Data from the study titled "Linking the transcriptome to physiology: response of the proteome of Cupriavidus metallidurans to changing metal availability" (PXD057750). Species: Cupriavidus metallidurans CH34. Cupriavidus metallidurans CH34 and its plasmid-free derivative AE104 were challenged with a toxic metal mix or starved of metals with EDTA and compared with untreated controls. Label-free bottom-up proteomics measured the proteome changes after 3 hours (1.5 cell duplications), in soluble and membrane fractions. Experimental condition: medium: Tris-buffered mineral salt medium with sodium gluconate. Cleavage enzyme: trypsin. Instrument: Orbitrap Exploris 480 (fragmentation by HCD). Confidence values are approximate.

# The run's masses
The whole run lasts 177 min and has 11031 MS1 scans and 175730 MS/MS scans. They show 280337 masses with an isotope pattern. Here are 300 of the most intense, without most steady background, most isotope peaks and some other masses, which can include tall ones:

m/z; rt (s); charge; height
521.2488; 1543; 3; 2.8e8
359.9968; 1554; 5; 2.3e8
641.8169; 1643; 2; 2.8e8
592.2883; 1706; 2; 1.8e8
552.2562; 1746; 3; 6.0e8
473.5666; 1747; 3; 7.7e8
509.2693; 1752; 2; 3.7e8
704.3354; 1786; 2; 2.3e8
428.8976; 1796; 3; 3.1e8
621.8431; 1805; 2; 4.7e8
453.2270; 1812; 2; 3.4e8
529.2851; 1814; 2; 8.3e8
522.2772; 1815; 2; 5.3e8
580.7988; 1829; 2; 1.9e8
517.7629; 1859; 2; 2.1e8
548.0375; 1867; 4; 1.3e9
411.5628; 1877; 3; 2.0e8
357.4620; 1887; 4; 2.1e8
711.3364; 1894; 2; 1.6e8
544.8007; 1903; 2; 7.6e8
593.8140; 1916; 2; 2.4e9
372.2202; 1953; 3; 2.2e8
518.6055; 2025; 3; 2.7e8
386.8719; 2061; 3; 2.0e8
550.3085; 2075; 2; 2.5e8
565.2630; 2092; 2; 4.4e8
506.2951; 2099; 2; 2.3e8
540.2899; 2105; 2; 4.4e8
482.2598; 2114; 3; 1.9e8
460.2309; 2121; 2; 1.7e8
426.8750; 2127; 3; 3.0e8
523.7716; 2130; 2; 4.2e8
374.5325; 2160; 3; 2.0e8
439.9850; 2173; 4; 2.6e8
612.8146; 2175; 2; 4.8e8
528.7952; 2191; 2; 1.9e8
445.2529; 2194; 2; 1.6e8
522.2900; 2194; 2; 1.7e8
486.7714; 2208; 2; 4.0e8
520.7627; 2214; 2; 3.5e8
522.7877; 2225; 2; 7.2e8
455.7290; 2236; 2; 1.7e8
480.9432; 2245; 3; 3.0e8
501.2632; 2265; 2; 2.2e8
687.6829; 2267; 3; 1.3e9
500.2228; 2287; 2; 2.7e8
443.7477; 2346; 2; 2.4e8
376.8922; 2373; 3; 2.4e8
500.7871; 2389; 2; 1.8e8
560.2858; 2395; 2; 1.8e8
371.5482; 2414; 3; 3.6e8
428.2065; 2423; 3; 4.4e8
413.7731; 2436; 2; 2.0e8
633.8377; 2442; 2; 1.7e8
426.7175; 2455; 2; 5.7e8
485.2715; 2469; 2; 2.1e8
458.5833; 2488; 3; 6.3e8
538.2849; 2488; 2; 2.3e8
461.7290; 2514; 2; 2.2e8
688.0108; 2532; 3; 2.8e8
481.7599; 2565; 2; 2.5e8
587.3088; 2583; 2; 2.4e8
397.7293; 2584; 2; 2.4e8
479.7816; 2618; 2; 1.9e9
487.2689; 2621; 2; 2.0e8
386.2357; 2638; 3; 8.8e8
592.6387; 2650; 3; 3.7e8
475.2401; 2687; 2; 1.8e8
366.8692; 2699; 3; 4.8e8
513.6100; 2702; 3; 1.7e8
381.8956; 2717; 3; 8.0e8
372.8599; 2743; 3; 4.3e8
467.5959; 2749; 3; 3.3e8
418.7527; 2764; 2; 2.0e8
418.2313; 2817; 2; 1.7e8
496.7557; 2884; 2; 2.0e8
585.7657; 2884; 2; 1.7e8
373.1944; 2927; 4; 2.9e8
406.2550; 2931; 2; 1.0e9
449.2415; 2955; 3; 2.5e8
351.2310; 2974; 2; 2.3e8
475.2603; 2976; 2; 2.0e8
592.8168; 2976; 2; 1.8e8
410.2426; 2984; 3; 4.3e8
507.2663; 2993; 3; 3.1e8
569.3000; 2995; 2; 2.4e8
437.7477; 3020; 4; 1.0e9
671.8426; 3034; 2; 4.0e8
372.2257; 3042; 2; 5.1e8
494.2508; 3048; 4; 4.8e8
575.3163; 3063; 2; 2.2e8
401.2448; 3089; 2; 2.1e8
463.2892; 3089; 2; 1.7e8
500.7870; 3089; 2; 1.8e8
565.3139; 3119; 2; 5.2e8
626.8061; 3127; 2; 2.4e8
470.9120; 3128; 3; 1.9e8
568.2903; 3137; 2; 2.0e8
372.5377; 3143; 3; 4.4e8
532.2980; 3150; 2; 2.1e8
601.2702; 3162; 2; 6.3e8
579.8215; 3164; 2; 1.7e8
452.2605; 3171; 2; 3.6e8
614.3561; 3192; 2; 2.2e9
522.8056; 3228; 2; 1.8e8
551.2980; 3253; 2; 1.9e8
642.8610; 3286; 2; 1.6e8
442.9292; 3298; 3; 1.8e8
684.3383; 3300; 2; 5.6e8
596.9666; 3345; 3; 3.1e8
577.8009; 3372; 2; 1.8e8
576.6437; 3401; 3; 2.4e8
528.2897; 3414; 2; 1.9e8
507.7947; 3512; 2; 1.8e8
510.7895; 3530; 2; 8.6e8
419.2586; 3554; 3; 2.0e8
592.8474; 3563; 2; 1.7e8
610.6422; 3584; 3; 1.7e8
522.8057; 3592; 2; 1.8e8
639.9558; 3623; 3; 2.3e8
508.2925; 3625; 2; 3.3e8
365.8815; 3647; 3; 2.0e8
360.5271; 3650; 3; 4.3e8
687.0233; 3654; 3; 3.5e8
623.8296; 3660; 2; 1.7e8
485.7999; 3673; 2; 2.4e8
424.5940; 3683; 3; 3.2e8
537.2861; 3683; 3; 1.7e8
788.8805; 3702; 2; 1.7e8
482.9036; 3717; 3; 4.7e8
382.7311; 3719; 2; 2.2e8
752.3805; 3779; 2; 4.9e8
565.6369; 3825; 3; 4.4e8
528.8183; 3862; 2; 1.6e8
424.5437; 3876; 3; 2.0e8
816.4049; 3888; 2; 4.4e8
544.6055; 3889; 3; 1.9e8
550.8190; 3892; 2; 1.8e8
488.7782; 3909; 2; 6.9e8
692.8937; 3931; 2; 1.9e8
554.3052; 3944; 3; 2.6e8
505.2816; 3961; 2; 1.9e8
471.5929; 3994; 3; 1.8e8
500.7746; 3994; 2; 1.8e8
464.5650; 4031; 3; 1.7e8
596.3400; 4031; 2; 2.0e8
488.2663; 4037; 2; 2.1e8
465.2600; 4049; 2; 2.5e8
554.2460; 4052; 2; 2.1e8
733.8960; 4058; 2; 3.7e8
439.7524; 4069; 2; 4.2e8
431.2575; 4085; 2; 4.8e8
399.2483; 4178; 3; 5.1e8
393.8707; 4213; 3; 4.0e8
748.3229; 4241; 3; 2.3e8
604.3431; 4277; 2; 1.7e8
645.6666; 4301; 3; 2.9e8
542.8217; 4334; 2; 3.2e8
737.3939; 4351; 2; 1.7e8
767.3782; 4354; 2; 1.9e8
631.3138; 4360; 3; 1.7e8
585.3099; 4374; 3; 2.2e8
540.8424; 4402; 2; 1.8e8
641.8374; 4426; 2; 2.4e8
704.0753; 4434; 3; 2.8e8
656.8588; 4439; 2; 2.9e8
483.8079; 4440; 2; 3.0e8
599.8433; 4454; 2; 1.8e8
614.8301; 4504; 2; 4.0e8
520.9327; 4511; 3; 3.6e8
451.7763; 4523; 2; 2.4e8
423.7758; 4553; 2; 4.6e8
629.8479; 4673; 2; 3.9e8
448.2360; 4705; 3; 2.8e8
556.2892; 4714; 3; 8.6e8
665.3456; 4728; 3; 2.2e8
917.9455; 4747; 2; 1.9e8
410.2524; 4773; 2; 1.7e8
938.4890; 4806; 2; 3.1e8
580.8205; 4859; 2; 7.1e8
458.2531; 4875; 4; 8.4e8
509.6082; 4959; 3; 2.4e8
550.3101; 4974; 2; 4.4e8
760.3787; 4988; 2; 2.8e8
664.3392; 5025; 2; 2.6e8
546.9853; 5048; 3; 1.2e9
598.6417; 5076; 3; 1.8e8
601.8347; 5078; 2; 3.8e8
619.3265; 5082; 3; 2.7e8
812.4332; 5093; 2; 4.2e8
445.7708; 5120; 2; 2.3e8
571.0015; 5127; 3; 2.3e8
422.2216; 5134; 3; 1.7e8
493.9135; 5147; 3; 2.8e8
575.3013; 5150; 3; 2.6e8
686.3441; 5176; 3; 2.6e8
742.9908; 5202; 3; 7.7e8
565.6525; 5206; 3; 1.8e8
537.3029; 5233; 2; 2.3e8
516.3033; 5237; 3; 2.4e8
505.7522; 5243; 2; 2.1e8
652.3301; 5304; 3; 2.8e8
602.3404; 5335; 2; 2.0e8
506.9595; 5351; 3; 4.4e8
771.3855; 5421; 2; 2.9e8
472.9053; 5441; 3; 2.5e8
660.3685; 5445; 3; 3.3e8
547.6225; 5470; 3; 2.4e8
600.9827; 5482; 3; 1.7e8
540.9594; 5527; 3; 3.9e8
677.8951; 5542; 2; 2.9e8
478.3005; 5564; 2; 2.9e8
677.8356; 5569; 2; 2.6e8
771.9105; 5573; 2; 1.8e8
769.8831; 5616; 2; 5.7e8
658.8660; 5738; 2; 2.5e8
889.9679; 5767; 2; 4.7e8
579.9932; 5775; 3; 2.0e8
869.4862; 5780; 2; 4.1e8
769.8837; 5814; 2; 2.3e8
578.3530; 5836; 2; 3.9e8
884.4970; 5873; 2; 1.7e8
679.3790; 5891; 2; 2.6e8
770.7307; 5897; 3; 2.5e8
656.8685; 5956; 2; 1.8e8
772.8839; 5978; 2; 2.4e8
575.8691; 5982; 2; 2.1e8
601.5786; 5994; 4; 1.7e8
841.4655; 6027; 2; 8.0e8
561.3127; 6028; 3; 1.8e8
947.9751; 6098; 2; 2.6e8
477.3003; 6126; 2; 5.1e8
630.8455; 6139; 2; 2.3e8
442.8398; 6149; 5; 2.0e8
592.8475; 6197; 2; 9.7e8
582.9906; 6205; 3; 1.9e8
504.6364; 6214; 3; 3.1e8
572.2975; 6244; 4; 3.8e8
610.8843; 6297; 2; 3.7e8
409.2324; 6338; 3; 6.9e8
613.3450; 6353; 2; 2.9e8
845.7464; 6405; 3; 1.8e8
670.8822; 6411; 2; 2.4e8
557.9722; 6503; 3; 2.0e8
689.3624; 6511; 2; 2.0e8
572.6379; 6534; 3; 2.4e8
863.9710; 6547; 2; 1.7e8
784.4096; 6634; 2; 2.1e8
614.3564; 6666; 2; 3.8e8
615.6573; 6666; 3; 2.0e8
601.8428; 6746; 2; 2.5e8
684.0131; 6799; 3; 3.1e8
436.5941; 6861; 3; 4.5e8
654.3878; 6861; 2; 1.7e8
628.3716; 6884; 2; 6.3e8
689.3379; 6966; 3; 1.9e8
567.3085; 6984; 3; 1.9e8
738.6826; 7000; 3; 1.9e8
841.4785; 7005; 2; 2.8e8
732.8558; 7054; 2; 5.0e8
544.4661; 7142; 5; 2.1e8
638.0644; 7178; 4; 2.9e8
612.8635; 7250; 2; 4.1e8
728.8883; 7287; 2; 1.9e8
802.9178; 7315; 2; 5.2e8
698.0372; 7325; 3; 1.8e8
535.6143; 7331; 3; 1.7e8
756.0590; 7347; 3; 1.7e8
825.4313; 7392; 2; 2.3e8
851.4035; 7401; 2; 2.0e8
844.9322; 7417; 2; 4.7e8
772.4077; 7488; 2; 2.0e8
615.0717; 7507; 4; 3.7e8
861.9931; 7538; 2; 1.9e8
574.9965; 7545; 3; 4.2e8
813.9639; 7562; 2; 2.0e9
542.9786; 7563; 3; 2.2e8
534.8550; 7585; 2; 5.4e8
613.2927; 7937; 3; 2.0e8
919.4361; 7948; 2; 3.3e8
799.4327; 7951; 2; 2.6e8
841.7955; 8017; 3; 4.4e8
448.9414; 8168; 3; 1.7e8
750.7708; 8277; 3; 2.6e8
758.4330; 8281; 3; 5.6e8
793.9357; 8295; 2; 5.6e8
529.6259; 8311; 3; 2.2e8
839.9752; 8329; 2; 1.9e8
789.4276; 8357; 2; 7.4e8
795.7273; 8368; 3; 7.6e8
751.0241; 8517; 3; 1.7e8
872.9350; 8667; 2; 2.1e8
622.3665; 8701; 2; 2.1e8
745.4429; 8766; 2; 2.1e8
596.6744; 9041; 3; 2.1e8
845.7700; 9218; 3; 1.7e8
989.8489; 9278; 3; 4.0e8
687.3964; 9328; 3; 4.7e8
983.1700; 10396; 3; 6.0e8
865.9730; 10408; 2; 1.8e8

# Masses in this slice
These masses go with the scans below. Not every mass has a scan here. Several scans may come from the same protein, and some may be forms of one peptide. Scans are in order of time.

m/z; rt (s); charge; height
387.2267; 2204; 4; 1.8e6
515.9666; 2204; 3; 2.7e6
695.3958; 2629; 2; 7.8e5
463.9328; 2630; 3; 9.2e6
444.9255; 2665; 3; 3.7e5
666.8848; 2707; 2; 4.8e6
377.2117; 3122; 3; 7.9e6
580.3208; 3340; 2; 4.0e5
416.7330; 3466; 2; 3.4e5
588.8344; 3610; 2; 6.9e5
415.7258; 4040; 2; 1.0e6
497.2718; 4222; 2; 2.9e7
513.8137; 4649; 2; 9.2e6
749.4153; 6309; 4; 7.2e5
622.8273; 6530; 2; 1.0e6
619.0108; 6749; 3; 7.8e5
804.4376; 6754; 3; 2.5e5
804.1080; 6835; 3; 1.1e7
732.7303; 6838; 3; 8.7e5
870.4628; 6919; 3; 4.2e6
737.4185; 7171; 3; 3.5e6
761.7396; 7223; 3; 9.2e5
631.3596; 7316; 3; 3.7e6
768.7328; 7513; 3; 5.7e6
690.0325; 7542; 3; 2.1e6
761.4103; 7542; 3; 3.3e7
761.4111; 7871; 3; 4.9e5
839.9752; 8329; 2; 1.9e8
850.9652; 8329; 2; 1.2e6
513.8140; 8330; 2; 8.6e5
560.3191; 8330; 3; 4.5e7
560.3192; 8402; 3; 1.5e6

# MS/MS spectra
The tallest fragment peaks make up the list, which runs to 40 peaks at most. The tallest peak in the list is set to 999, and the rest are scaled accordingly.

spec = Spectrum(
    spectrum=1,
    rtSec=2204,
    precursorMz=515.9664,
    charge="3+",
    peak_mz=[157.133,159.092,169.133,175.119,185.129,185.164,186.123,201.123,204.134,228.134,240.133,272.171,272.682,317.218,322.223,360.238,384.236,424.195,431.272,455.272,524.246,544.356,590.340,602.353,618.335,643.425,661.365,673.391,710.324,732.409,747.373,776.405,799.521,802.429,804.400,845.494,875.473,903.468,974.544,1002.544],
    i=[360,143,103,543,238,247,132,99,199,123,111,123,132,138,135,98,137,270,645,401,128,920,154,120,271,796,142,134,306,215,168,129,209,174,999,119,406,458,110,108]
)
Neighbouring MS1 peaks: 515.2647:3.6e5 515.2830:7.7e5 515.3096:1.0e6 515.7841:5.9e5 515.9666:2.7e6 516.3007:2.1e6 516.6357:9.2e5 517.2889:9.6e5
What it could be:
1. RVQAYEGVVIAK[+57.0215]R 0.90
From: Large ribosomal subunit protein bL19 (rplS, Q1LQD9)
Fragment assignments:
157.13,int IA-CO
175.12,y1
185.13,int IA
228.13,int VQ
272.68,y4++
360.24,y2
384.24,b3
431.27,y3
455.27,b4
544.36,y4
590.34,a5
618.34,b5
643.43,y5
747.37,b6
776.41,a7
799.52,y7
804.40,b7
875.47,a8
903.47,b8
974.54,a9
1002.54,b9

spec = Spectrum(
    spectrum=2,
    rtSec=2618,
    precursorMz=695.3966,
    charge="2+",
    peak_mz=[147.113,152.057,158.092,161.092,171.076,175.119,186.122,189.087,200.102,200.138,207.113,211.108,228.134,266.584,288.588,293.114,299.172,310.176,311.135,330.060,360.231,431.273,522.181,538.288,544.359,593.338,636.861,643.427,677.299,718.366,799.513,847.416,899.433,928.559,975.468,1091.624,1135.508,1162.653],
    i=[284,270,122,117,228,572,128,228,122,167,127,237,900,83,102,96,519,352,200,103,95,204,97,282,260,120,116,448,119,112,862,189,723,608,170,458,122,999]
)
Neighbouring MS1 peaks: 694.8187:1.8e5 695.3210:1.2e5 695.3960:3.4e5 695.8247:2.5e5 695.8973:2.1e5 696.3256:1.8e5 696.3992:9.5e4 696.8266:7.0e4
Against scan 1, this peptide measures about 156.10 Da lighter. Shared peaks include that scan's y1, y2, y3, y4, y5 and y7. Shifted by that mass: that scan's b3 to 228.13 (b2 here), b4 to 299.17 (b3 here).
What it could be:
1. VQAYEGVVIAK[+57.0215]R 0.90
From: Large ribosomal subunit protein bL19 (rplS, Q1LQD9)
Fragment assignments:
158.09,y1-NH3
175.12,y1
200.10,int QA
200.14,a2
211.11,b2-NH3
228.13,b2
293.11,int YE
299.17,b3
360.23,y2
431.27,y3
544.36,y4
636.86,y11-H2O++
643.43,y5
799.51,y7
928.56,y8
1091.62,y9
1162.65,y10

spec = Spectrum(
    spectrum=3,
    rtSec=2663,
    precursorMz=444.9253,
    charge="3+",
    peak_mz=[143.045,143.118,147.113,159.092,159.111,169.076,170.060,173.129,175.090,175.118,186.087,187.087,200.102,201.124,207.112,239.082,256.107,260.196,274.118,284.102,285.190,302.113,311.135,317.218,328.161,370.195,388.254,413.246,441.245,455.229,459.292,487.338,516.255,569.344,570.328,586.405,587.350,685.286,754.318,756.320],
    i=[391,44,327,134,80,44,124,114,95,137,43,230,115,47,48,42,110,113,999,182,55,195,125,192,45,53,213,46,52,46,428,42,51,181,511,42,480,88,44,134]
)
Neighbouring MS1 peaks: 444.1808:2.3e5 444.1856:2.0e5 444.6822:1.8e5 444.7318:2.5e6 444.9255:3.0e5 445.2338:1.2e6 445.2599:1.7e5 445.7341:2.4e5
Relative to scan 2, this peptide measures about 57.02 Da lighter. The peaks in common include scan 2's y1. Moved by the same mass: scan 2's y4 to 487.34, y5 to 586.41.
What it could be:
1. VQAYEGVVIAKR 0.90
From: Large ribosomal subunit protein bL19 (rplS, Q1LQD9)
Fragment assignments:
175.12,y1
285.19,y5-NH3++
487.34,y4
586.41,y5
Apparently also in the isolation window: DWQAAGLK/2 at m/z 444.73, with y1 147.11, y2 260.20, b2 302.11, y3 317.22, y4 388.25, y5 459.29, y6 587.35

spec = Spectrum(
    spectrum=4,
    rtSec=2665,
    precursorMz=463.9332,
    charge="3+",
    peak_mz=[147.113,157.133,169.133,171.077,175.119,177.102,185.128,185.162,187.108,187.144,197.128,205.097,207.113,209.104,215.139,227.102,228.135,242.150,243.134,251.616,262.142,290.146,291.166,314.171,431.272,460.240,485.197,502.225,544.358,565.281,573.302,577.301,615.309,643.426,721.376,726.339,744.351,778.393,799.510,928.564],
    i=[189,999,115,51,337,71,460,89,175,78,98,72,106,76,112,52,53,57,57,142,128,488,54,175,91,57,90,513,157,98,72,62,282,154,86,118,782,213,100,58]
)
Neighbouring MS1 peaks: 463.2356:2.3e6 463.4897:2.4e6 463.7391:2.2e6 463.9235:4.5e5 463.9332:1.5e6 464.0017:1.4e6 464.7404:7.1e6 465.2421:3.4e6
What it could be:
1. VQAYEGVVIAK[+57.0215]R 0.40
2. other 0.60
From: Large ribosomal subunit protein bL19 (rplS, Q1LQD9), if the peptide is right
Fragment assignments:
175.12,y1
228.14,b2
431.27,y3
544.36,y4
643.43,y5
799.51,y7
928.56,y8

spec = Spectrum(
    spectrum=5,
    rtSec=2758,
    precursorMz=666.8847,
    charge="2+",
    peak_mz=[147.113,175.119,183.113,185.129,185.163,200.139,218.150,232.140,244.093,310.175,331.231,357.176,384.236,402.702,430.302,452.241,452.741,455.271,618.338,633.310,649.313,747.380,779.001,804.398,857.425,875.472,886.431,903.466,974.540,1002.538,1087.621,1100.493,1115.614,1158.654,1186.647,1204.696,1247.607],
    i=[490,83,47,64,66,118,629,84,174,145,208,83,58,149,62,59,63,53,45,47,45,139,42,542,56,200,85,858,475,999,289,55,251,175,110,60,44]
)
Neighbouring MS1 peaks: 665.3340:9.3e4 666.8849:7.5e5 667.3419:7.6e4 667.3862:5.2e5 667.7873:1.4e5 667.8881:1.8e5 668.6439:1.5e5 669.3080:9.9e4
Compared with scan 1, this peptide measures about 213.12 Da lighter. The peaks in common include scan 1's b3, b4, b5, b6, b7, b8 and b9. Shifted by that mass: scan 1's y2 to 147.11 (y1 here), y3 to 218.15 (y2 here), y4 to 331.23 (y3 here), y5 to 430.30 (y4 here).
What it could be:
1. RVQAYEGVVIAK 0.99
From: Large ribosomal subunit protein bL19 (rplS, Q1LQD9)
Fragment assignments:
147.11,y1
185.13,int IA
200.14,y2-H2O
218.15,y2
331.23,y3
384.24,b3
402.70,b7++
430.30,y4
452.24,b8++
452.74,b8++ 13C
455.27,b4
618.34,b5
747.38,b6
804.40,b7
875.47,a8
886.43,b8-NH3
903.47,b8
974.54,a9
1002.54,b9
1087.62,a10
1115.61,b10
1158.65,y11-H2O
1186.65,b11

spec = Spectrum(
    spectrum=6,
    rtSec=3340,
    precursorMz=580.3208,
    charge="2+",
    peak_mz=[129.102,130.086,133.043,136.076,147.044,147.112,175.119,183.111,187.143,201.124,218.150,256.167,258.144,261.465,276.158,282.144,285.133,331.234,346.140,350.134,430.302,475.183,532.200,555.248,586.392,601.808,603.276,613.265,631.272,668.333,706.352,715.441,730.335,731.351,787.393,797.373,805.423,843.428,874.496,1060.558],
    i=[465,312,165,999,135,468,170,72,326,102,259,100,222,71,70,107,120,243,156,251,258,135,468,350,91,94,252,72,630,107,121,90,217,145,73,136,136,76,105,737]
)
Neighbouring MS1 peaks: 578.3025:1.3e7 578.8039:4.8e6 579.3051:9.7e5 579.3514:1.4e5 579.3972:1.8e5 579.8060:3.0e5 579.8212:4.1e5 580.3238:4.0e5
Compared with scan 5, the neutral mass is about 173.13 Da lighter. Shared peaks include scan 5's y1, y2, y3 and y4. Moved by the same mass: that scan's b4 to 282.14 (b3 here), b7 to 631.27 (b6 here), b8 to 730.34 (b7 here).
What it could be:
1. VQ[-17.0265]AYEGVVIAK 0.70
2. other 0.30
From: Large ribosomal subunit protein bL19 (rplS, Q1LQD9), if the peptide is right
Fragment assignments:
129.10,y1-H2O
130.09,y1-NH3
136.08,Imm-Y
147.11,y1
183.11,a2
201.12,y2-NH3
218.15,y2
256.17,int GVV
282.14,b3
331.23,y3
346.14,int Q[-17.0265]AY
350.13,int YEG
430.30,y4
475.18,int Q[-17.0265]AYE
586.39,y6
603.28,a6
613.27,b6-H2O
631.27,b6
715.44,y7
730.34,b7
1060.56,y10

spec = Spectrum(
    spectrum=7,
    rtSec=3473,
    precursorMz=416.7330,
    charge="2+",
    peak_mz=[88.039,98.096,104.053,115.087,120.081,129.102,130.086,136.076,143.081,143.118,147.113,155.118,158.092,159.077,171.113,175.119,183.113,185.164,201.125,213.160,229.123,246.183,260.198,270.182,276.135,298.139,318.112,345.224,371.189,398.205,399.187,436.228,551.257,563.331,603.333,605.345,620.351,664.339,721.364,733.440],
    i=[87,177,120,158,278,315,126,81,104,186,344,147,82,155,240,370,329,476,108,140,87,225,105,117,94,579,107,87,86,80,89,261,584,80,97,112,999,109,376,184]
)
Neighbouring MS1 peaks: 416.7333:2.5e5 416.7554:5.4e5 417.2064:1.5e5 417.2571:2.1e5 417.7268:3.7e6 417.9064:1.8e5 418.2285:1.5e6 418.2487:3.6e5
What it could be:
1. AAMDALLK 0.50
2. other 0.50
From: Secreted protein (Tn6048) (mmfD, Q1LDD4), if the peptide is right
Fragment assignments:
88.04,Imm-D
104.05,Imm-M
115.09,a2
129.10,y1-H2O
130.09,y1-NH3
143.08,b2
147.11,y1
260.20,y2

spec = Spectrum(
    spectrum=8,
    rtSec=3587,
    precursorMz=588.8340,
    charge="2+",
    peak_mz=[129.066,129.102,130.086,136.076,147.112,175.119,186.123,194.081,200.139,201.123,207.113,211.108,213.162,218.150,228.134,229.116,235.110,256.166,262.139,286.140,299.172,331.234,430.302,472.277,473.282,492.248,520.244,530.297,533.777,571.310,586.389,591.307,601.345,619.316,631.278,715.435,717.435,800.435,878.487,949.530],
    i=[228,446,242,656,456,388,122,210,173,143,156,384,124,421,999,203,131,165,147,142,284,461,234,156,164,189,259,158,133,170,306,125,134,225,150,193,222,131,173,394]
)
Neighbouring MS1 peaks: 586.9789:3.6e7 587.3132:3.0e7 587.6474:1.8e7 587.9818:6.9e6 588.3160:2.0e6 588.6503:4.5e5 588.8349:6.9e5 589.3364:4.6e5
Against scan 5, the neutral mass is about 156.10 Da lighter. The peaks in common include scan 5's y1, y2, y3 and y4. Shifted by that mass: that scan's b3 to 228.13 (b2 here), b4 to 299.17 (b3 here).
What it could be:
1. VQAYEGVVIAK 0.99
From: Large ribosomal subunit protein bL19 (rplS, Q1LQD9)
Fragment assignments:
129.10,y1-H2O
130.09,y1-NH3
136.08,Imm-Y
147.11,y1
200.14,a2
201.12,y2-NH3
211.11,b2-NH3
218.15,y2
228.13,b2
256.17,int GVV
286.14,int EGV
299.17,b3
331.23,y3
430.30,y4
530.30,y10-H2O++
586.39,y6
631.28,b6-NH3
715.44,y7
878.49,y8
949.53,y9

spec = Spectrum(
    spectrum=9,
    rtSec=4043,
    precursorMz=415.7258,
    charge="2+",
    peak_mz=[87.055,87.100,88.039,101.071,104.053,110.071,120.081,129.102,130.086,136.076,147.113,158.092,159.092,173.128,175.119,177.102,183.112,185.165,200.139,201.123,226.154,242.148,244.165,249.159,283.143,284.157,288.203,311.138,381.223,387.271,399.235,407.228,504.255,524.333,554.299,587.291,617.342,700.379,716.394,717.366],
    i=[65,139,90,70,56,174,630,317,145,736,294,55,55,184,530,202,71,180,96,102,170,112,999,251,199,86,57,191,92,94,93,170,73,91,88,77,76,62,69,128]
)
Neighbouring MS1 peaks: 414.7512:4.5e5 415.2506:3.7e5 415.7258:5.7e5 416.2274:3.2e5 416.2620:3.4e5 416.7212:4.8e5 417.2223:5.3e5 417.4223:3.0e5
What it could be: no reliable match

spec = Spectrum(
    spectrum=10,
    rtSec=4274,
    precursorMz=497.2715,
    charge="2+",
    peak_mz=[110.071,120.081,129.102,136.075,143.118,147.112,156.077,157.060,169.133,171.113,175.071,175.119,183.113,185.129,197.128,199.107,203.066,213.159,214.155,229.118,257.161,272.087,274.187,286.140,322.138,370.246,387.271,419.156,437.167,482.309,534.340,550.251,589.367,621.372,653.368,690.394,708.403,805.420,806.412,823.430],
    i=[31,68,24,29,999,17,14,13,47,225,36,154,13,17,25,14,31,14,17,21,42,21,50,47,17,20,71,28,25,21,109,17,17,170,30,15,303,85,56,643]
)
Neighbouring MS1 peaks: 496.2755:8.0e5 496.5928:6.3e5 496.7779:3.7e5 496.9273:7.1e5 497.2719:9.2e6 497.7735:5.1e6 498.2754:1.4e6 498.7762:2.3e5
What it could be:
1. GLN[+0.9840]SSFIVR 0.99
From: Large ribosomal subunit protein bL19 (rplS, Q1LQD9)
Fragment assignments:
120.08,Imm-F
143.12,a2
157.06,int SS-H2O
171.11,b2
175.07,int SS
175.12,y1
203.07,int N[+0.9840]S
213.16,int IV
229.12,int LN[+0.9840]
257.16,y2-NH3
274.19,y2
286.14,b3
322.14,int SSF
370.25,y3-NH3
387.27,y3
437.17,int N[+0.9840]SSF
534.34,y4
621.37,y5
690.39,y6-H2O
708.40,y6
805.42,y7-H2O
823.43,y7

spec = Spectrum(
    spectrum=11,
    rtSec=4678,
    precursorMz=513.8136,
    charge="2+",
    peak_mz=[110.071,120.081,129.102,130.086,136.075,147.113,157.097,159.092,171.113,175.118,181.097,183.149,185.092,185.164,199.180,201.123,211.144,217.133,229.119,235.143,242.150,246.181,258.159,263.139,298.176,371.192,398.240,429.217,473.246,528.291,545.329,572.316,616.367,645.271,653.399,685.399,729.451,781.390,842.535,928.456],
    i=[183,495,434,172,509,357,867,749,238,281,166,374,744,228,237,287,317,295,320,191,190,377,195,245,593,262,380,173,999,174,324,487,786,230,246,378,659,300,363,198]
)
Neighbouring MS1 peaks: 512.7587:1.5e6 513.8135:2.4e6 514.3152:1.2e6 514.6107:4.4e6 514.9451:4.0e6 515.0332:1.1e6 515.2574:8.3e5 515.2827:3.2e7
What it could be:
1. SPLIAGIEVK 0.99
From: Large ribosomal subunit protein bL19 (rplS, Q1LQD9)
Fragment assignments:
129.10,y1-H2O
130.09,y1-NH3
147.11,y1
157.10,a2
185.09,b2
242.15,int IAG
246.18,y2
298.18,b3
371.19,int AGIE
545.33,y5
616.37,y6
729.45,y7
842.54,y8

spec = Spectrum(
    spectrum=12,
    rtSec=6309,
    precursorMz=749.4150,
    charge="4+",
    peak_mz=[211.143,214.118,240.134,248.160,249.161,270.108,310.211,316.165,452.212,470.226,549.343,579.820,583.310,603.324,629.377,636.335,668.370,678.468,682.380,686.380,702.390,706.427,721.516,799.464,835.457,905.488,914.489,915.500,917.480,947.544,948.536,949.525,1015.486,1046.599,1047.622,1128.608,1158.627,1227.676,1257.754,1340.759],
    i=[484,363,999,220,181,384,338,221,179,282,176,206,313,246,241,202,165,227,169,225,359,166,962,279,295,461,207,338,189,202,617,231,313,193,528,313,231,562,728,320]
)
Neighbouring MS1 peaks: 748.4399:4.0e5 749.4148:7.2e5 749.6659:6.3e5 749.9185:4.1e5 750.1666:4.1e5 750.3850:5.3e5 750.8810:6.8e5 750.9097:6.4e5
What it could be:
1. LTANK[+57.0215]TIPAFAPGDTVIVNVNVVEGNRK 0.25
2. [+57.0215]-LTANKTIPAFAPGDTVIVNVNVVEGNRK 0.10
3. other 0.65
The peaks do not settle the modification site.
From: Large ribosomal subunit protein bL19 (rplS, Q1LQD9), if the peptide is right
Fragment assignments under the best match:
270.11,int PGD
316.17,int PAF
470.23,int PGDTV
583.31,int PGDTVI
603.32,y5
668.37,b6-H2O
686.38,b6
702.39,y6
799.46,b7
905.49,y17++
915.50,y8
1128.61,y10
1227.68,y11
1340.76,y12

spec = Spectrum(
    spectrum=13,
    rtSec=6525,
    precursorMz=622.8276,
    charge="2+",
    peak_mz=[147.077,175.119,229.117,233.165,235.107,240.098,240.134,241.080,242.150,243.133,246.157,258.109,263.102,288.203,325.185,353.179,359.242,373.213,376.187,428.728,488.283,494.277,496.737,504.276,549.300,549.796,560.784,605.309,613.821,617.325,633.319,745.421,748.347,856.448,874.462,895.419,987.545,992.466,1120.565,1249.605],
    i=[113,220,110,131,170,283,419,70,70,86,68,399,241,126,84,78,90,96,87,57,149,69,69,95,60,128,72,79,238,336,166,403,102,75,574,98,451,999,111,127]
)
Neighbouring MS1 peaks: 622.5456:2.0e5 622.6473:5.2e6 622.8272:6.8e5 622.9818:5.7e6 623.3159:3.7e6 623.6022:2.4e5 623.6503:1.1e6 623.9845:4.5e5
What it could be:
1. EQIEKEEIAR 0.99
From: Large ribosomal subunit protein bL19 (rplS, Q1LQD9)
Fragment assignments:
175.12,y1
240.10,b2-H2O
241.08,b2-NH3
242.15,int QI
243.13,int IE
246.16,y2
258.11,b2
353.18,b3-H2O
359.24,y3
373.21,y6++
428.73,y7-H2O++
488.28,y4
494.28,y8++
549.30,y9-H2O++
549.80,y9-NH3++
613.82,prec-H2O++
617.33,y5
745.42,y6
856.45,y7-H2O
874.46,y7
987.55,y8

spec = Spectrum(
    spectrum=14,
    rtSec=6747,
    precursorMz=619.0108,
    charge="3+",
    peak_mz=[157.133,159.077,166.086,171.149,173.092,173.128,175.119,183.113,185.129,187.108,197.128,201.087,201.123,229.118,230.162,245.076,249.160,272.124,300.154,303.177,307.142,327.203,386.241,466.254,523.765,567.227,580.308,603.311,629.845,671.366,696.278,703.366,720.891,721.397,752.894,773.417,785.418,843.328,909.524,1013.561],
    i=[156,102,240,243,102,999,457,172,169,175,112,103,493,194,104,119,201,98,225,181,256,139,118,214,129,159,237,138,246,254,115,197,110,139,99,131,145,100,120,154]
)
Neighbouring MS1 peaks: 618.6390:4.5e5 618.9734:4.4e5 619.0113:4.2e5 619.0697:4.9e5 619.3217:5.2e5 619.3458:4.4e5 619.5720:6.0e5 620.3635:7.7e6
What it could be:
1. SIATDVAAIVDKGDLPAAK 0.60
2. other 0.40
From: Secreted protein (Tn6048) (mmfD, Q1LDD4), if the peptide is right
Fragment assignments:
173.13,a2
183.11,b2-H2O
201.12,b2
386.24,y4
671.37,y7
1013.56,y10

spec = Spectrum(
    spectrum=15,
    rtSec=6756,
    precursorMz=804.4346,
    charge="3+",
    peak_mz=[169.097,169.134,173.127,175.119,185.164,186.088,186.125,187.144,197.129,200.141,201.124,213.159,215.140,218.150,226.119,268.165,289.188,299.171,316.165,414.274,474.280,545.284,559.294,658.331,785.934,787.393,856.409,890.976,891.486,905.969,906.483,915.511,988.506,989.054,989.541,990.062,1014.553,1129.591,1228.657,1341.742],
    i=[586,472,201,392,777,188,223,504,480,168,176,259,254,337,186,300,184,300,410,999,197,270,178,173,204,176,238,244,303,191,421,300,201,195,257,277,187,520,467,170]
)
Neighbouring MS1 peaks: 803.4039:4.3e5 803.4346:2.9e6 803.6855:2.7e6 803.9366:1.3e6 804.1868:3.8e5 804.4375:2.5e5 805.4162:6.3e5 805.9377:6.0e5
What it could be:
1. TIPAFAPGDTVIVN[+0.9840]VNVVEGNRK 0.85
2. other 0.15
From: Large ribosomal subunit protein bL19 (rplS, Q1LQD9)
Fragment assignments:
187.14,a2
197.13,b2-H2O
215.14,b2
226.12,int APG
316.17,int PAF
474.28,y4
905.97,y17++
915.51,y8
1014.55,y9
1129.59,y10
1228.66,y11
1341.74,y12

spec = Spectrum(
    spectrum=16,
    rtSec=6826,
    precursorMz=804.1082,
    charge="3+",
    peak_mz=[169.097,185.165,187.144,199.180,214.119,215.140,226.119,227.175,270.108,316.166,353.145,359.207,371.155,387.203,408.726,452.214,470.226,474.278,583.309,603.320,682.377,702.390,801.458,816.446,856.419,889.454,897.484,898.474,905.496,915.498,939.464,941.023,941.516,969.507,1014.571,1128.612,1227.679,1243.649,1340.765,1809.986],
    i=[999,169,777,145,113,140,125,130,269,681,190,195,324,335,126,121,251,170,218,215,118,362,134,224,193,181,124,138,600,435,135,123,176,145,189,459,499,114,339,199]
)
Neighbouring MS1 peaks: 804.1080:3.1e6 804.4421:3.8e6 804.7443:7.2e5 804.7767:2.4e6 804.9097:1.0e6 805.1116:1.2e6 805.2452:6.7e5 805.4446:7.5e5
Compared with scan 15, the neutral mass is about 0.98 Da lighter. Shared peaks include scan 15's b2, y4, y8 and y9. Moved by the same mass, divided by the ion's charge: that scan's y10 to 1128.61, y11 to 1227.68, y12 to 1340.77, y17++ to 905.50.
What it could be:
1. TIPAFAPGDTVIVNVNVVEGNRK 0.99
From: Large ribosomal subunit protein bL19 (rplS, Q1LQD9)
Fragment assignments:
169.10,int PA
187.14,a2
214.12,int VN
215.14,b2
226.12,int APG
270.11,int PGD
316.17,int PAF
371.16,int PGDT
387.20,int PAFA
470.23,int PGDTV
474.28,y4
583.31,int PGDTVI
603.32,y5
702.39,y6
801.46,y7
897.48,y8-H2O
898.47,y8-NH3
905.50,y17++
915.50,y8
1014.57,y9
1128.61,y10
1227.68,y11
1340.77,y12
1809.99,y17

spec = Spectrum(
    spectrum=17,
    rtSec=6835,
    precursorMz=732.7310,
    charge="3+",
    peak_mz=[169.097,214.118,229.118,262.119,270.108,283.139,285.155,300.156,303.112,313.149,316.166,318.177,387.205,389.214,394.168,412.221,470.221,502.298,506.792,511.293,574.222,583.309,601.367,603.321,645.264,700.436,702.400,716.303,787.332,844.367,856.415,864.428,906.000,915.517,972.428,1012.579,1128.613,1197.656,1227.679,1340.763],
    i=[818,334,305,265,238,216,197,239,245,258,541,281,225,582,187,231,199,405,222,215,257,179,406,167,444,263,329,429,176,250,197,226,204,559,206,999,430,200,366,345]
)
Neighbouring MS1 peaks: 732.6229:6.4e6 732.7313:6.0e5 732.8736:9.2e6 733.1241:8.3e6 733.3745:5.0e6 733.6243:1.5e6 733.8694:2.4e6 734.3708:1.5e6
Relative to scan 16, the neutral mass is about 214.13 Da lighter. Shared peaks include scan 16's y5, y10, y11 and y12.
What it could be:
1. PAFAPGDTVIVNVNVVEGNRK 0.90
From: Large ribosomal subunit protein bL19 (rplS, Q1LQD9)
Fragment assignments:
169.10,b2
270.11,int PGD
316.17,b3
387.21,b4
583.31,int PGDTVI
603.32,y5
856.42,b9
1128.61,y10
1227.68,y11
1340.76,y12

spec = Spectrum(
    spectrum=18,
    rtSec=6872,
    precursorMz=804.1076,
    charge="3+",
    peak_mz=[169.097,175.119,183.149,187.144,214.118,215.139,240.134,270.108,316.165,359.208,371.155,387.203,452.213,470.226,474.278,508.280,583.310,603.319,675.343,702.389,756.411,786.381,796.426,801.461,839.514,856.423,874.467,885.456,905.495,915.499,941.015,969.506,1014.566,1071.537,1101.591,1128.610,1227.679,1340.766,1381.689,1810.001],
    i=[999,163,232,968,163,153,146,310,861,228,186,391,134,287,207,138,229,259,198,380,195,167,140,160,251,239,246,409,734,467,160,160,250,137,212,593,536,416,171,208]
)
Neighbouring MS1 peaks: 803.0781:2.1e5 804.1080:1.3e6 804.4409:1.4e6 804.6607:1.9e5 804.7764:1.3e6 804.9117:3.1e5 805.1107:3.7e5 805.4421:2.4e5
The same precursor as scan 16. Shared peaks include that scan's y7, y8, y9, y10, y11, y12, y17 and y17++.
What it could be:
1. TIPAFAPGDTVIVNVNVVEGNRK 0.99
From: Large ribosomal subunit protein bL19 (rplS, Q1LQD9)
Fragment assignments:
169.10,int PA
187.14,a2
214.12,int VN
215.14,b2
270.11,int PGD
316.17,int PAF
371.16,int PGDT
387.20,int PAFA
470.23,int PGDTV
474.28,y4
583.31,int PGDTVI
603.32,y5
702.39,y6
801.46,y7
905.50,y17++
915.50,y8
941.02,y18++
1014.57,y9
1128.61,y10
1227.68,y11
1340.77,y12
1810.00,y17

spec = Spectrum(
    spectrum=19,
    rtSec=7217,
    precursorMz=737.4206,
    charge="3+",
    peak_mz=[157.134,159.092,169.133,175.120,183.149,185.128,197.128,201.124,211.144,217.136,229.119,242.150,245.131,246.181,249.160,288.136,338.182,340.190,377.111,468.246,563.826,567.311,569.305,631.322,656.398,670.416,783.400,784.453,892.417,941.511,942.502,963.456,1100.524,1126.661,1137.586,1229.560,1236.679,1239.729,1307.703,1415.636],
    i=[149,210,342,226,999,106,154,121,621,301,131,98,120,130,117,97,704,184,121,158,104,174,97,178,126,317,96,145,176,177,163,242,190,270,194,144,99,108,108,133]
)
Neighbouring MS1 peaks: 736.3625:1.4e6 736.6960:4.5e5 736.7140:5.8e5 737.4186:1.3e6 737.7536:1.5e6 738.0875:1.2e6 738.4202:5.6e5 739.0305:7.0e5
What it could be: no reliable match

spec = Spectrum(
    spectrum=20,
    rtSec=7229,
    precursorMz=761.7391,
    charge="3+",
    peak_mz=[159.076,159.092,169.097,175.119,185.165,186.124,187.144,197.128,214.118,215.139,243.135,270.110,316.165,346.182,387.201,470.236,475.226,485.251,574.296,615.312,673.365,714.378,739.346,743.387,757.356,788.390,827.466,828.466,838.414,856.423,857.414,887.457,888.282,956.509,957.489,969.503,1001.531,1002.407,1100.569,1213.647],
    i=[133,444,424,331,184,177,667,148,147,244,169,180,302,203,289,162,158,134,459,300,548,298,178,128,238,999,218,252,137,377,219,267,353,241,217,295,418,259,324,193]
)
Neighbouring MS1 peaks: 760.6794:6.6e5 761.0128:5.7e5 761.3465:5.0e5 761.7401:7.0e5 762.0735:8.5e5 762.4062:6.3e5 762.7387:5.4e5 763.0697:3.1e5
Compared with scan 15, the neutral mass is about 128.09 Da lighter. Shared peaks include that scan's b2. Moved by the same mass: that scan's y11 to 1100.57 (y10 here), y12 to 1213.65 (y11 here).
What it could be:
1. TIPAFAPGDTVIVNVN[+0.9840]VVEGNR 0.90
From: Large ribosomal subunit protein bL19 (rplS, Q1LQD9)
Fragment assignments:
175.12,y1
187.14,a2
197.13,b2-H2O
215.14,b2
270.11,int PGD
316.17,int PAF
346.18,y3
387.20,int PAFA
475.23,y4
574.30,y5
673.37,y6
788.39,y7
887.46,y8
1100.57,y10
1213.65,y11

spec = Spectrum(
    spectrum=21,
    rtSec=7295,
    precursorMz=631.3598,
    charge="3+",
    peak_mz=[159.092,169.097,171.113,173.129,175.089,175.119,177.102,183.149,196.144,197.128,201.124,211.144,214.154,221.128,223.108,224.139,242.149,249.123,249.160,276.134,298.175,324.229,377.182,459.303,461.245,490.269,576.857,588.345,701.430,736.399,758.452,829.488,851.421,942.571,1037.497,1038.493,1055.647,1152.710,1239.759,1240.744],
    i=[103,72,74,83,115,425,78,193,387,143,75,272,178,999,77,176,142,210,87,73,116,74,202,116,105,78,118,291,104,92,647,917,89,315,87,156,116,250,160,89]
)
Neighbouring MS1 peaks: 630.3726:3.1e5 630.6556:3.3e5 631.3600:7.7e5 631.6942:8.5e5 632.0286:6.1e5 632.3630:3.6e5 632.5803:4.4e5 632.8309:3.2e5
What it could be:
1. TFQLYSPLIAGIEVK[+57.0215]R 0.75
2. other 0.25
From: Large ribosomal subunit protein bL19 (rplS, Q1LQD9), if the peptide is right
Fragment assignments:
171.11,int GI
175.12,y1
183.15,int PL-CO
211.14,int PL
214.15,int QL-CO
221.13,a2
242.15,int QL
249.12,b2
276.13,int FQ
298.18,int SPL
324.23,int PLI
377.18,b3
459.30,y3
490.27,b4
576.86,y10++
588.35,y4
701.43,y5
758.45,y6
829.49,y7
942.57,y8
1055.65,y9
1152.71,y10

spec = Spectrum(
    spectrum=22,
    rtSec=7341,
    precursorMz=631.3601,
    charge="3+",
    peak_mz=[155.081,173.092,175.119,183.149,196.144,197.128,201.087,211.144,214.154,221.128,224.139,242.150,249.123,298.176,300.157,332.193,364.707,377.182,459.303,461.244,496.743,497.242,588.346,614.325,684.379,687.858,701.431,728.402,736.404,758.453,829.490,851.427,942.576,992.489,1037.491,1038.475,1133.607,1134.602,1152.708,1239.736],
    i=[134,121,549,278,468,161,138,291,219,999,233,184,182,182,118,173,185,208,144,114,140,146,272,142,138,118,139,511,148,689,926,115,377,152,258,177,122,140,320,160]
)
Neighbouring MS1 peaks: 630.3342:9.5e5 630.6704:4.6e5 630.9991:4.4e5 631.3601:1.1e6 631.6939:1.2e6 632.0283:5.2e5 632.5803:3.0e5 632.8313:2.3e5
What it could be:
1. TFQLYSPLIAGIEVK[+57.0215]R 0.75
2. other 0.25
From: Large ribosomal subunit protein bL19 (rplS, Q1LQD9), if the peptide is right
Fragment assignments:
175.12,y1
183.15,int PL-CO
211.14,int PL
214.15,int QL-CO
221.13,a2
242.15,int QL
249.12,b2
298.18,int SPL
300.16,int GIE
377.18,b3
459.30,y3
588.35,y4
701.43,y5
758.45,y6
829.49,y7
942.58,y8
1152.71,y10
1239.74,y11

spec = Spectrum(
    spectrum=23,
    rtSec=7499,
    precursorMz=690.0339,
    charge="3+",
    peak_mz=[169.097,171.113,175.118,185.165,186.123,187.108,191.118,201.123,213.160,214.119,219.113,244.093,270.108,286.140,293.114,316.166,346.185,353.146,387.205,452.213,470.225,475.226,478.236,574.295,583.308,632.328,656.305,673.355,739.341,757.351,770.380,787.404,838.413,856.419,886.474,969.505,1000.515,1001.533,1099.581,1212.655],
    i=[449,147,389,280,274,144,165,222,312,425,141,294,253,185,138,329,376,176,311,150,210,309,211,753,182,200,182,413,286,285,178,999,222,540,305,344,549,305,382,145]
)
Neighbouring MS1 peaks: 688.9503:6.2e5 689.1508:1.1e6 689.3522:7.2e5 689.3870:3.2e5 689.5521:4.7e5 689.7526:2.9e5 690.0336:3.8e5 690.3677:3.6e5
Compared with scan 17, the neutral mass is about 128.09 Da lighter. Shared peaks include that scan's b2, b3, b4 and b9. Shifted by that mass: scan 17's y5 to 475.23 (y4 here), y10 to 1000.52 (y9 here), y11 to 1099.58 (y10 here), y12 to 1212.66 (y11 here).
What it could be:
1. PAFAPGDTVIVNVNVVEGNR 0.99
From: Large ribosomal subunit protein bL19 (rplS, Q1LQD9)
Fragment assignments:
169.10,b2
175.12,y1
185.17,int VI-CO
186.12,int VN-CO
191.12,int AF-CO
201.12,int TV
213.16,int VI
214.12,int VN
219.11,int AF
270.11,int PGD
286.14,int VEG
316.17,b3
346.19,y3
387.21,b4
470.23,int PGDTV
475.23,y4
574.30,y5
583.31,int PGDTVI
656.31,b7
673.36,y6
739.34,b8-H2O
757.35,b8
770.38,y7-NH3
787.40,y7
838.41,b9-H2O
856.42,b9
886.47,y8
969.51,b10
1000.52,y9
1099.58,y10
1212.66,y11

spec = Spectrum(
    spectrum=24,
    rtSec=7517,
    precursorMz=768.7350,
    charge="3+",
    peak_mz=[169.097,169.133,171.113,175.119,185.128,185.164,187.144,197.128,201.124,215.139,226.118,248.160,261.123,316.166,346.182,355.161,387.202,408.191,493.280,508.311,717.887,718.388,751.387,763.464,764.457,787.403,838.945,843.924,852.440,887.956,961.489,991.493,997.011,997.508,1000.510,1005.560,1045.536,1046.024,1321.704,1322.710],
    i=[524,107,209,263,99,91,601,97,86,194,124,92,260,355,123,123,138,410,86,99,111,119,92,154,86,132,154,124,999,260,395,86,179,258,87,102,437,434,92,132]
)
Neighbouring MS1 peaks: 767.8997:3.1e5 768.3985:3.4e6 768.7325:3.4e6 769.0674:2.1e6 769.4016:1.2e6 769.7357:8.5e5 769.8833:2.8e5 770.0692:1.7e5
What it could be:
1. TIPAFAPGDTVIVNVNVVEGNR and a sodium ion in place of a proton (+21.982 Da), position not fixed by the fragments 0.40
2. other 0.60
From: Large ribosomal subunit protein bL19 (rplS, Q1LQD9), if the peptide is right
Fragment assignments:
169.10,int PA
175.12,y1
187.14,a2
197.13,b2-H2O
201.12,int TV
215.14,b2
226.12,int APG
316.17,int PAF
346.18,y3
387.20,int PAFA
787.40,y7
843.92,y16-NH3++
852.44,y16++
887.96,y17++
961.49,y18++
997.01,y19++
997.51,y19++ 13C
1000.51,y9
1045.54,y20++

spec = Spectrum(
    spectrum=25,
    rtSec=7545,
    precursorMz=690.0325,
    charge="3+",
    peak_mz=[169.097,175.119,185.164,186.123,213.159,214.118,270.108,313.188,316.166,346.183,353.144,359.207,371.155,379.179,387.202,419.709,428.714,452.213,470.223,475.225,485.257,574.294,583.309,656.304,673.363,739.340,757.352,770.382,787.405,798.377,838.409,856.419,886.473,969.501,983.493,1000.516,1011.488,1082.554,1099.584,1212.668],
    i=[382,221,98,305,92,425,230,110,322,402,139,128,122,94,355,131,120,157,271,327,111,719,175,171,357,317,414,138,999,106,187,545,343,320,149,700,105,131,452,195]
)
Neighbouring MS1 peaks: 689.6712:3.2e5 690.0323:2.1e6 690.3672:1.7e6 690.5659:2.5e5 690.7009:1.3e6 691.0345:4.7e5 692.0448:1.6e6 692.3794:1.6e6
Same precursor as scan 23. The peaks in common include scan 23's y4, y5, y6, y7, y8, y9, y10 and y11.
What it could be:
1. PAFAPGDTVIVNVNVVEGNR 0.99
From: Large ribosomal subunit protein bL19 (rplS, Q1LQD9)
Fragment assignments:
169.10,b2
175.12,y1
185.16,int VI-CO
186.12,int VN-CO
213.16,int VI
214.12,int VN
270.11,int PGD
313.19,int VNV
316.17,b3
346.18,y3
359.21,a4
371.16,int PGDT
387.20,b4
470.22,int PGDTV
475.23,y4
574.29,y5
583.31,int PGDTVI
656.30,b7
673.36,y6
739.34,b8-H2O
757.35,b8
770.38,y7-NH3
787.41,y7
838.41,b9-H2O
856.42,b9
886.47,y8
969.50,b10
983.49,y9-NH3
1000.52,y9
1082.55,y10-NH3
1099.58,y10
1212.67,y11

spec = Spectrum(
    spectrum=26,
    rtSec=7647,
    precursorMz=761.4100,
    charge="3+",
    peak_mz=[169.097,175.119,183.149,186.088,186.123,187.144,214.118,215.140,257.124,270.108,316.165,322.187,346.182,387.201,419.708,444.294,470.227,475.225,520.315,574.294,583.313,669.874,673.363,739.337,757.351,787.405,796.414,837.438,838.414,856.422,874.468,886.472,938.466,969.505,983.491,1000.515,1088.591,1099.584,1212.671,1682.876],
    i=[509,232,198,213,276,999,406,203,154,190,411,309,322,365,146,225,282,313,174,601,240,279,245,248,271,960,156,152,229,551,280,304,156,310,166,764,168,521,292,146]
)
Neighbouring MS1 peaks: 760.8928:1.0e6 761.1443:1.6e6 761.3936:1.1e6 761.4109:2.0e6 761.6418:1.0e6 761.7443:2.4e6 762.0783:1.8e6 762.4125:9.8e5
Relative to scan 20, the neutral mass is about 0.99 Da lighter. Recurring here: scan 20's b2, y1, y3, y4, y5 and y6. Moved by the same mass: scan 20's y7 to 787.41, y8 to 886.47, y10 to 1099.58, y11 to 1212.67.
What it could be:
1. TIPAFAPGDTVIVNVNVVEGNR 0.99
From: Large ribosomal subunit protein bL19 (rplS, Q1LQD9)
Fragment assignments:
169.10,int PA
175.12,y1
186.12,int VN-CO
187.14,a2
214.12,int VN
215.14,b2
270.11,int PGD
316.17,int PAF
346.18,y3
387.20,int PAFA
470.23,int PGDTV
475.23,y4
574.29,y5
673.36,y6
787.41,y7
886.47,y8
983.49,y9-NH3
1000.52,y9
1099.58,y10
1212.67,y11

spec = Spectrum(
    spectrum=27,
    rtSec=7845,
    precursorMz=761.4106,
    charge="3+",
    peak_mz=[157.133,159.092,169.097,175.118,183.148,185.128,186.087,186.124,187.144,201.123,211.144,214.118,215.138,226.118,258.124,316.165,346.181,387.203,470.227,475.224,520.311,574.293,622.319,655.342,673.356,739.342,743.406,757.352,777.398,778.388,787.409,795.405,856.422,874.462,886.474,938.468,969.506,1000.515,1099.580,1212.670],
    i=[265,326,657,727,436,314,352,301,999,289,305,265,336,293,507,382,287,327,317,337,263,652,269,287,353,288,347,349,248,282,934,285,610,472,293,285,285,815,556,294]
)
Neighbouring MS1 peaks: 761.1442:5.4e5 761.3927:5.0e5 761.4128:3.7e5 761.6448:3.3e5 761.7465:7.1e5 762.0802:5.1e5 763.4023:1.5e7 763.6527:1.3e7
The same precursor as scan 26, but 3 min later. Recurring here: that scan's y4, y5, y6, y7, y8, y9, y10 and y11.
What it could be:
1. TIPAFAPGDTVIVNVNVVEGNR 0.99
From: Large ribosomal subunit protein bL19 (rplS, Q1LQD9)
Fragment assignments:
169.10,int PA
175.12,y1
183.15,int IP-CO
186.12,int VN-CO
187.14,a2
201.12,int TV
211.14,int IP
214.12,int VN
215.14,b2
226.12,int APG
316.17,int PAF
346.18,y3
387.20,int PAFA
475.22,y4
574.29,y5
655.34,y6-H2O
673.36,y6
787.41,y7
886.47,y8
1000.52,y9
1099.58,y10
1212.67,y11

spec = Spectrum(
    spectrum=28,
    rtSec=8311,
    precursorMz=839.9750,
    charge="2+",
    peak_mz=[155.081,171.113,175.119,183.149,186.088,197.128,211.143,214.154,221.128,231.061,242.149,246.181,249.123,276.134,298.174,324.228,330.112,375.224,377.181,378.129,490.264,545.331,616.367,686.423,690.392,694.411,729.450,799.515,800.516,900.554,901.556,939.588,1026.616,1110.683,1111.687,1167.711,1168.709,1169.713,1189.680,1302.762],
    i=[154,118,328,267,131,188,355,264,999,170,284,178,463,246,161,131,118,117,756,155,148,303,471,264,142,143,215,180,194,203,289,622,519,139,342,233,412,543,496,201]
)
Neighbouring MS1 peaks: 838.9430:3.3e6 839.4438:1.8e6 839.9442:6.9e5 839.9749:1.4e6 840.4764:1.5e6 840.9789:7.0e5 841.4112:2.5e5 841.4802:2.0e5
Against scan 11, the neutral mass is about 652.32 Da heavier. The peaks in common include that scan's y2, y5, y6 and y7.
What it could be:
1. TFQLYSPLIAGIEVK 0.99
From: Large ribosomal subunit protein bL19 (rplS, Q1LQD9)
Fragment assignments:
171.11,int GI
183.15,int PL-CO
211.14,int PL
214.15,int QL-CO
221.13,a2
242.15,int QL
246.18,y2
249.12,b2
276.13,int FQ
298.17,int SPL
324.23,int PLI
375.22,y3
377.18,b3
490.26,b4
545.33,y5
616.37,y6
729.45,y7
939.59,y9
1026.62,y10
1189.68,y11
1302.76,y12

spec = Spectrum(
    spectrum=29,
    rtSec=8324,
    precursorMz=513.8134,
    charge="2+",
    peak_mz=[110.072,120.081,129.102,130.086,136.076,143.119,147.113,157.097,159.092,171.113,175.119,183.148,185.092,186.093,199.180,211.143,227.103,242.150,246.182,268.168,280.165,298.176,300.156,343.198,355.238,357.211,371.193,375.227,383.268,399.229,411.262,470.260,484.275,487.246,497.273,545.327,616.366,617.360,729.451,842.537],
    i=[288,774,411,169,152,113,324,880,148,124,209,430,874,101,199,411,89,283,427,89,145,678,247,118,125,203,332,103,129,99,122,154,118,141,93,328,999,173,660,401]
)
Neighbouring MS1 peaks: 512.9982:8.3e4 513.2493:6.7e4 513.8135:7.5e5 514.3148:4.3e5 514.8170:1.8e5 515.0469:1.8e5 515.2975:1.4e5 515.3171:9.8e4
The same precursor as scan 11, but 61 min later. Recurring here: scan 11's b2, b3, y1, y2, y5, y6, y7 and y8.
What it could be:
1. SPLIAGIEVK 0.99
From: Large ribosomal subunit protein bL19 (rplS, Q1LQD9)
Fragment assignments:
129.10,y1-H2O
130.09,y1-NH3
143.12,int GI-CO
147.11,y1
157.10,a2
171.11,int GI
183.15,int PL-CO
185.09,b2
186.09,b2 13C
211.14,int PL
242.15,int IAG
246.18,y2
280.17,b3-H2O
298.18,b3
300.16,int GIE
357.21,y3-H2O
371.19,int AGIE
375.23,y3
383.27,a4
411.26,b4
545.33,y5
616.37,y6
729.45,y7
842.54,y8

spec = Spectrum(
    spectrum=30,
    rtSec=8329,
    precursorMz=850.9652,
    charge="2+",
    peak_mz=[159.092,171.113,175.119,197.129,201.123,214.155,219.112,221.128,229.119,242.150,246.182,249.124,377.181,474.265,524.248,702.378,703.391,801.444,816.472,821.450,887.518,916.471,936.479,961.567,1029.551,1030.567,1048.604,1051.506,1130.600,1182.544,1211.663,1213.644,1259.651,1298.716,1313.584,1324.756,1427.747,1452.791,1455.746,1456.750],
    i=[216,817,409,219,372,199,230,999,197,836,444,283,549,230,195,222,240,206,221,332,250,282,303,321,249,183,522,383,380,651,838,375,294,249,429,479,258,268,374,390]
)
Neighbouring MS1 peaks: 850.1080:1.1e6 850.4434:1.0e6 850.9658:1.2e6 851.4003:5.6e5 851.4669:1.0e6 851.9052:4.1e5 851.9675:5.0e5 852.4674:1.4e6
What it could be:
1. TFQLYSPLIAGIEVK with a sodium ion in place of a proton (+21.982 Da) (unlocalised) 0.40
2. LSLQETLDVLDVAER 0.10
3. other 0.50
More than one peptide fits the precursor and some of the fragments.
From: Large ribosomal subunit protein bL19 (rplS, Q1LQD9), if the peptide is right
Fragment assignments under the best match:
221.13,a2
242.15,int IAG
246.18,y2
249.12,b2
377.18,b3
961.57,y9
1048.60,y10
1211.66,y11
1324.76,y12
1427.75,a13
1452.79,y13
1455.75,b13
1456.75,b13 13C

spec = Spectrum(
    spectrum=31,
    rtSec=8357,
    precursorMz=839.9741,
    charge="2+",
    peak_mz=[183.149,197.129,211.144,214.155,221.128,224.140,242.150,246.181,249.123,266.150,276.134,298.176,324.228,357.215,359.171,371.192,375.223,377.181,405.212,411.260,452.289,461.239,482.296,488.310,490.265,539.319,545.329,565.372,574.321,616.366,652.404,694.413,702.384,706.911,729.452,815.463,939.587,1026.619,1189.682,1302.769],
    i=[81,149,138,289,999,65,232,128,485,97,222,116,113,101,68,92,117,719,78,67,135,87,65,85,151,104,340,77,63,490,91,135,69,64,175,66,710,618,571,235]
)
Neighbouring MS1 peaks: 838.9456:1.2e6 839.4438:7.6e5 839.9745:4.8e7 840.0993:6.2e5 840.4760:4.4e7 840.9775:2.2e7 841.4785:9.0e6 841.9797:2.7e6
The same precursor as scan 28. Shared peaks include that scan's y3, y5, y6, y7, y9, y10, y11 and y12.
What it could be:
1. TFQLYSPLIAGIEVK 0.99
From: Large ribosomal subunit protein bL19 (rplS, Q1LQD9)
Fragment assignments:
183.15,int PL-CO
211.14,int PL
214.16,int QL-CO
221.13,a2
242.15,int QL
246.18,y2
249.12,b2
276.13,int FQ
298.18,int SPL
324.23,int PLI
357.22,y3-H2O
359.17,b3-H2O
371.19,int AGIE
375.22,y3
377.18,b3
405.21,int QLY
411.26,int SPLI
452.29,int PLIAG
461.24,int LYSP
488.31,y4
490.27,b4
545.33,y5
565.37,int PLIAGI
616.37,y6
706.91,y13-H2O++
729.45,y7
939.59,y9
1026.62,y10
1189.68,y11
1302.77,y12

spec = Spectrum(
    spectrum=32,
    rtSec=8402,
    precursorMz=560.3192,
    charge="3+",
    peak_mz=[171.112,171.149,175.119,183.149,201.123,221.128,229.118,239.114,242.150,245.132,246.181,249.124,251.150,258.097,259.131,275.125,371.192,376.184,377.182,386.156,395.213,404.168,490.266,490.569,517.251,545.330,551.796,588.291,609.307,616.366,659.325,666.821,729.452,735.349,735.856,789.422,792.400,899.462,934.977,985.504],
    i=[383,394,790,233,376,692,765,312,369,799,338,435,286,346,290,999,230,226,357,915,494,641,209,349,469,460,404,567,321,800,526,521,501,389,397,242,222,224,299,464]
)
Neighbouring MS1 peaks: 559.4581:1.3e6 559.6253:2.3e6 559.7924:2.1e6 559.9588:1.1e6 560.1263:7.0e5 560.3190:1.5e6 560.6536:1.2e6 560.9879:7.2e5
Same neutral mass as scan 28, in a different charge state, but 2 min later. Recurring here: scan 28's b2, b3, b4, y2, y5, y6 and y7.
What it could be:
1. TFQLYSPLIAGIEVK 0.99
From: Large ribosomal subunit protein bL19 (rplS, Q1LQD9)
Fragment assignments:
221.13,a2
242.15,int IAG
246.18,y2
249.12,b2
371.19,int AGIE
377.18,b3
490.27,b4
545.33,y5
616.37,y6
729.45,y7
Apparently also in the isolation window: HHELAAVVEFIHTATLLHDDVVDESELRR/6 at m/z 559.46, with y1 175.12, b2 275.13, b3 404.17, b4 517.25, b5 588.29, b6 659.33, y6 789.42

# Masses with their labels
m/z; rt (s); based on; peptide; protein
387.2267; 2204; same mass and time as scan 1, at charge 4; RVQAYEGVVIAK[+57.0215]R; rplS
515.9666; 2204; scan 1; RVQAYEGVVIAK[+57.0215]R; rplS
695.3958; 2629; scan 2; VQAYEGVVIAK[+57.0215]R; rplS
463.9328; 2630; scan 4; VQAYEGVVIAK[+57.0215]R (only a guess); rplS, if the peptide is right
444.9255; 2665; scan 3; VQAYEGVVIAKR; rplS
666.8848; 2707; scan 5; RVQAYEGVVIAK; rplS
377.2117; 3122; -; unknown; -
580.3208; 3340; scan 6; VQ[-17.0265]AYEGVVIAK (uncertain); rplS, if the peptide is right
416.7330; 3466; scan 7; AAMDALLK (only a guess); mmfD, if the peptide is right
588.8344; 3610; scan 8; VQAYEGVVIAK; rplS
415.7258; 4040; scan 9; unknown; -
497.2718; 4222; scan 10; GLN[+0.9840]SSFIVR; rplS
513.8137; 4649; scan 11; SPLIAGIEVK; rplS
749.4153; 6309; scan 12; LTANK[+57.0215]TIPAFAPGDTVIVNVNVVEGNRK (only a guess); rplS, if the peptide is right
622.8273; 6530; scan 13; EQIEKEEIAR; rplS
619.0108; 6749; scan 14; SIATDVAAIVDKGDLPAAK (uncertain); mmfD, if the peptide is right
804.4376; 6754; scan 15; TIPAFAPGDTVIVN[+0.9840]VNVVEGNRK; rplS
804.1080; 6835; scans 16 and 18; TIPAFAPGDTVIVNVNVVEGNRK; rplS
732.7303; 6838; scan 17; PAFAPGDTVIVNVNVVEGNRK; rplS
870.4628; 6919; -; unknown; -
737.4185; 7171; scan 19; unknown; -
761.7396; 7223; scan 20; TIPAFAPGDTVIVNVN[+0.9840]VVEGNR; rplS
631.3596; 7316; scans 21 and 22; TFQLYSPLIAGIEVK[+57.0215]R (uncertain); rplS, if the peptide is right
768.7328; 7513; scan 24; TIPAFAPGDTVIVNVNVVEGNR with a sodium ion in place of a proton (+21.982 Da) (unlocalised) (only a guess); rplS, if the peptide is right
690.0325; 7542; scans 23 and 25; PAFAPGDTVIVNVNVVEGNR; rplS
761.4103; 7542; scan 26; TIPAFAPGDTVIVNVNVVEGNR; rplS
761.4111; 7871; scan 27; TIPAFAPGDTVIVNVNVVEGNR; rplS
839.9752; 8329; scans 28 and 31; TFQLYSPLIAGIEVK; rplS
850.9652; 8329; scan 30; TFQLYSPLIAGIEVK with a sodium ion in place of a proton (+21.982 Da) (unlocalised) (only a guess); rplS, if the peptide is right
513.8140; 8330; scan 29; SPLIAGIEVK; rplS
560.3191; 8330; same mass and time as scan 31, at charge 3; TFQLYSPLIAGIEVK; rplS
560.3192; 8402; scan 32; TFQLYSPLIAGIEVK; rplS

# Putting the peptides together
- Scans 1, 2, 3, 5, 8, 10, 11, 13, 15, 16, 17, 18, 20, 23, 25, 26, 27, 28, 29, 31 and 32: 12 peptides of Large ribosomal subunit protein bL19 (rplS, Q1LQD9). These scans cover residues 5-14, 20-55, 58-66 and 77-91 of its 130 residues. Scans 4, 6, 12, 21, 22, 24 and 30 may belong here too.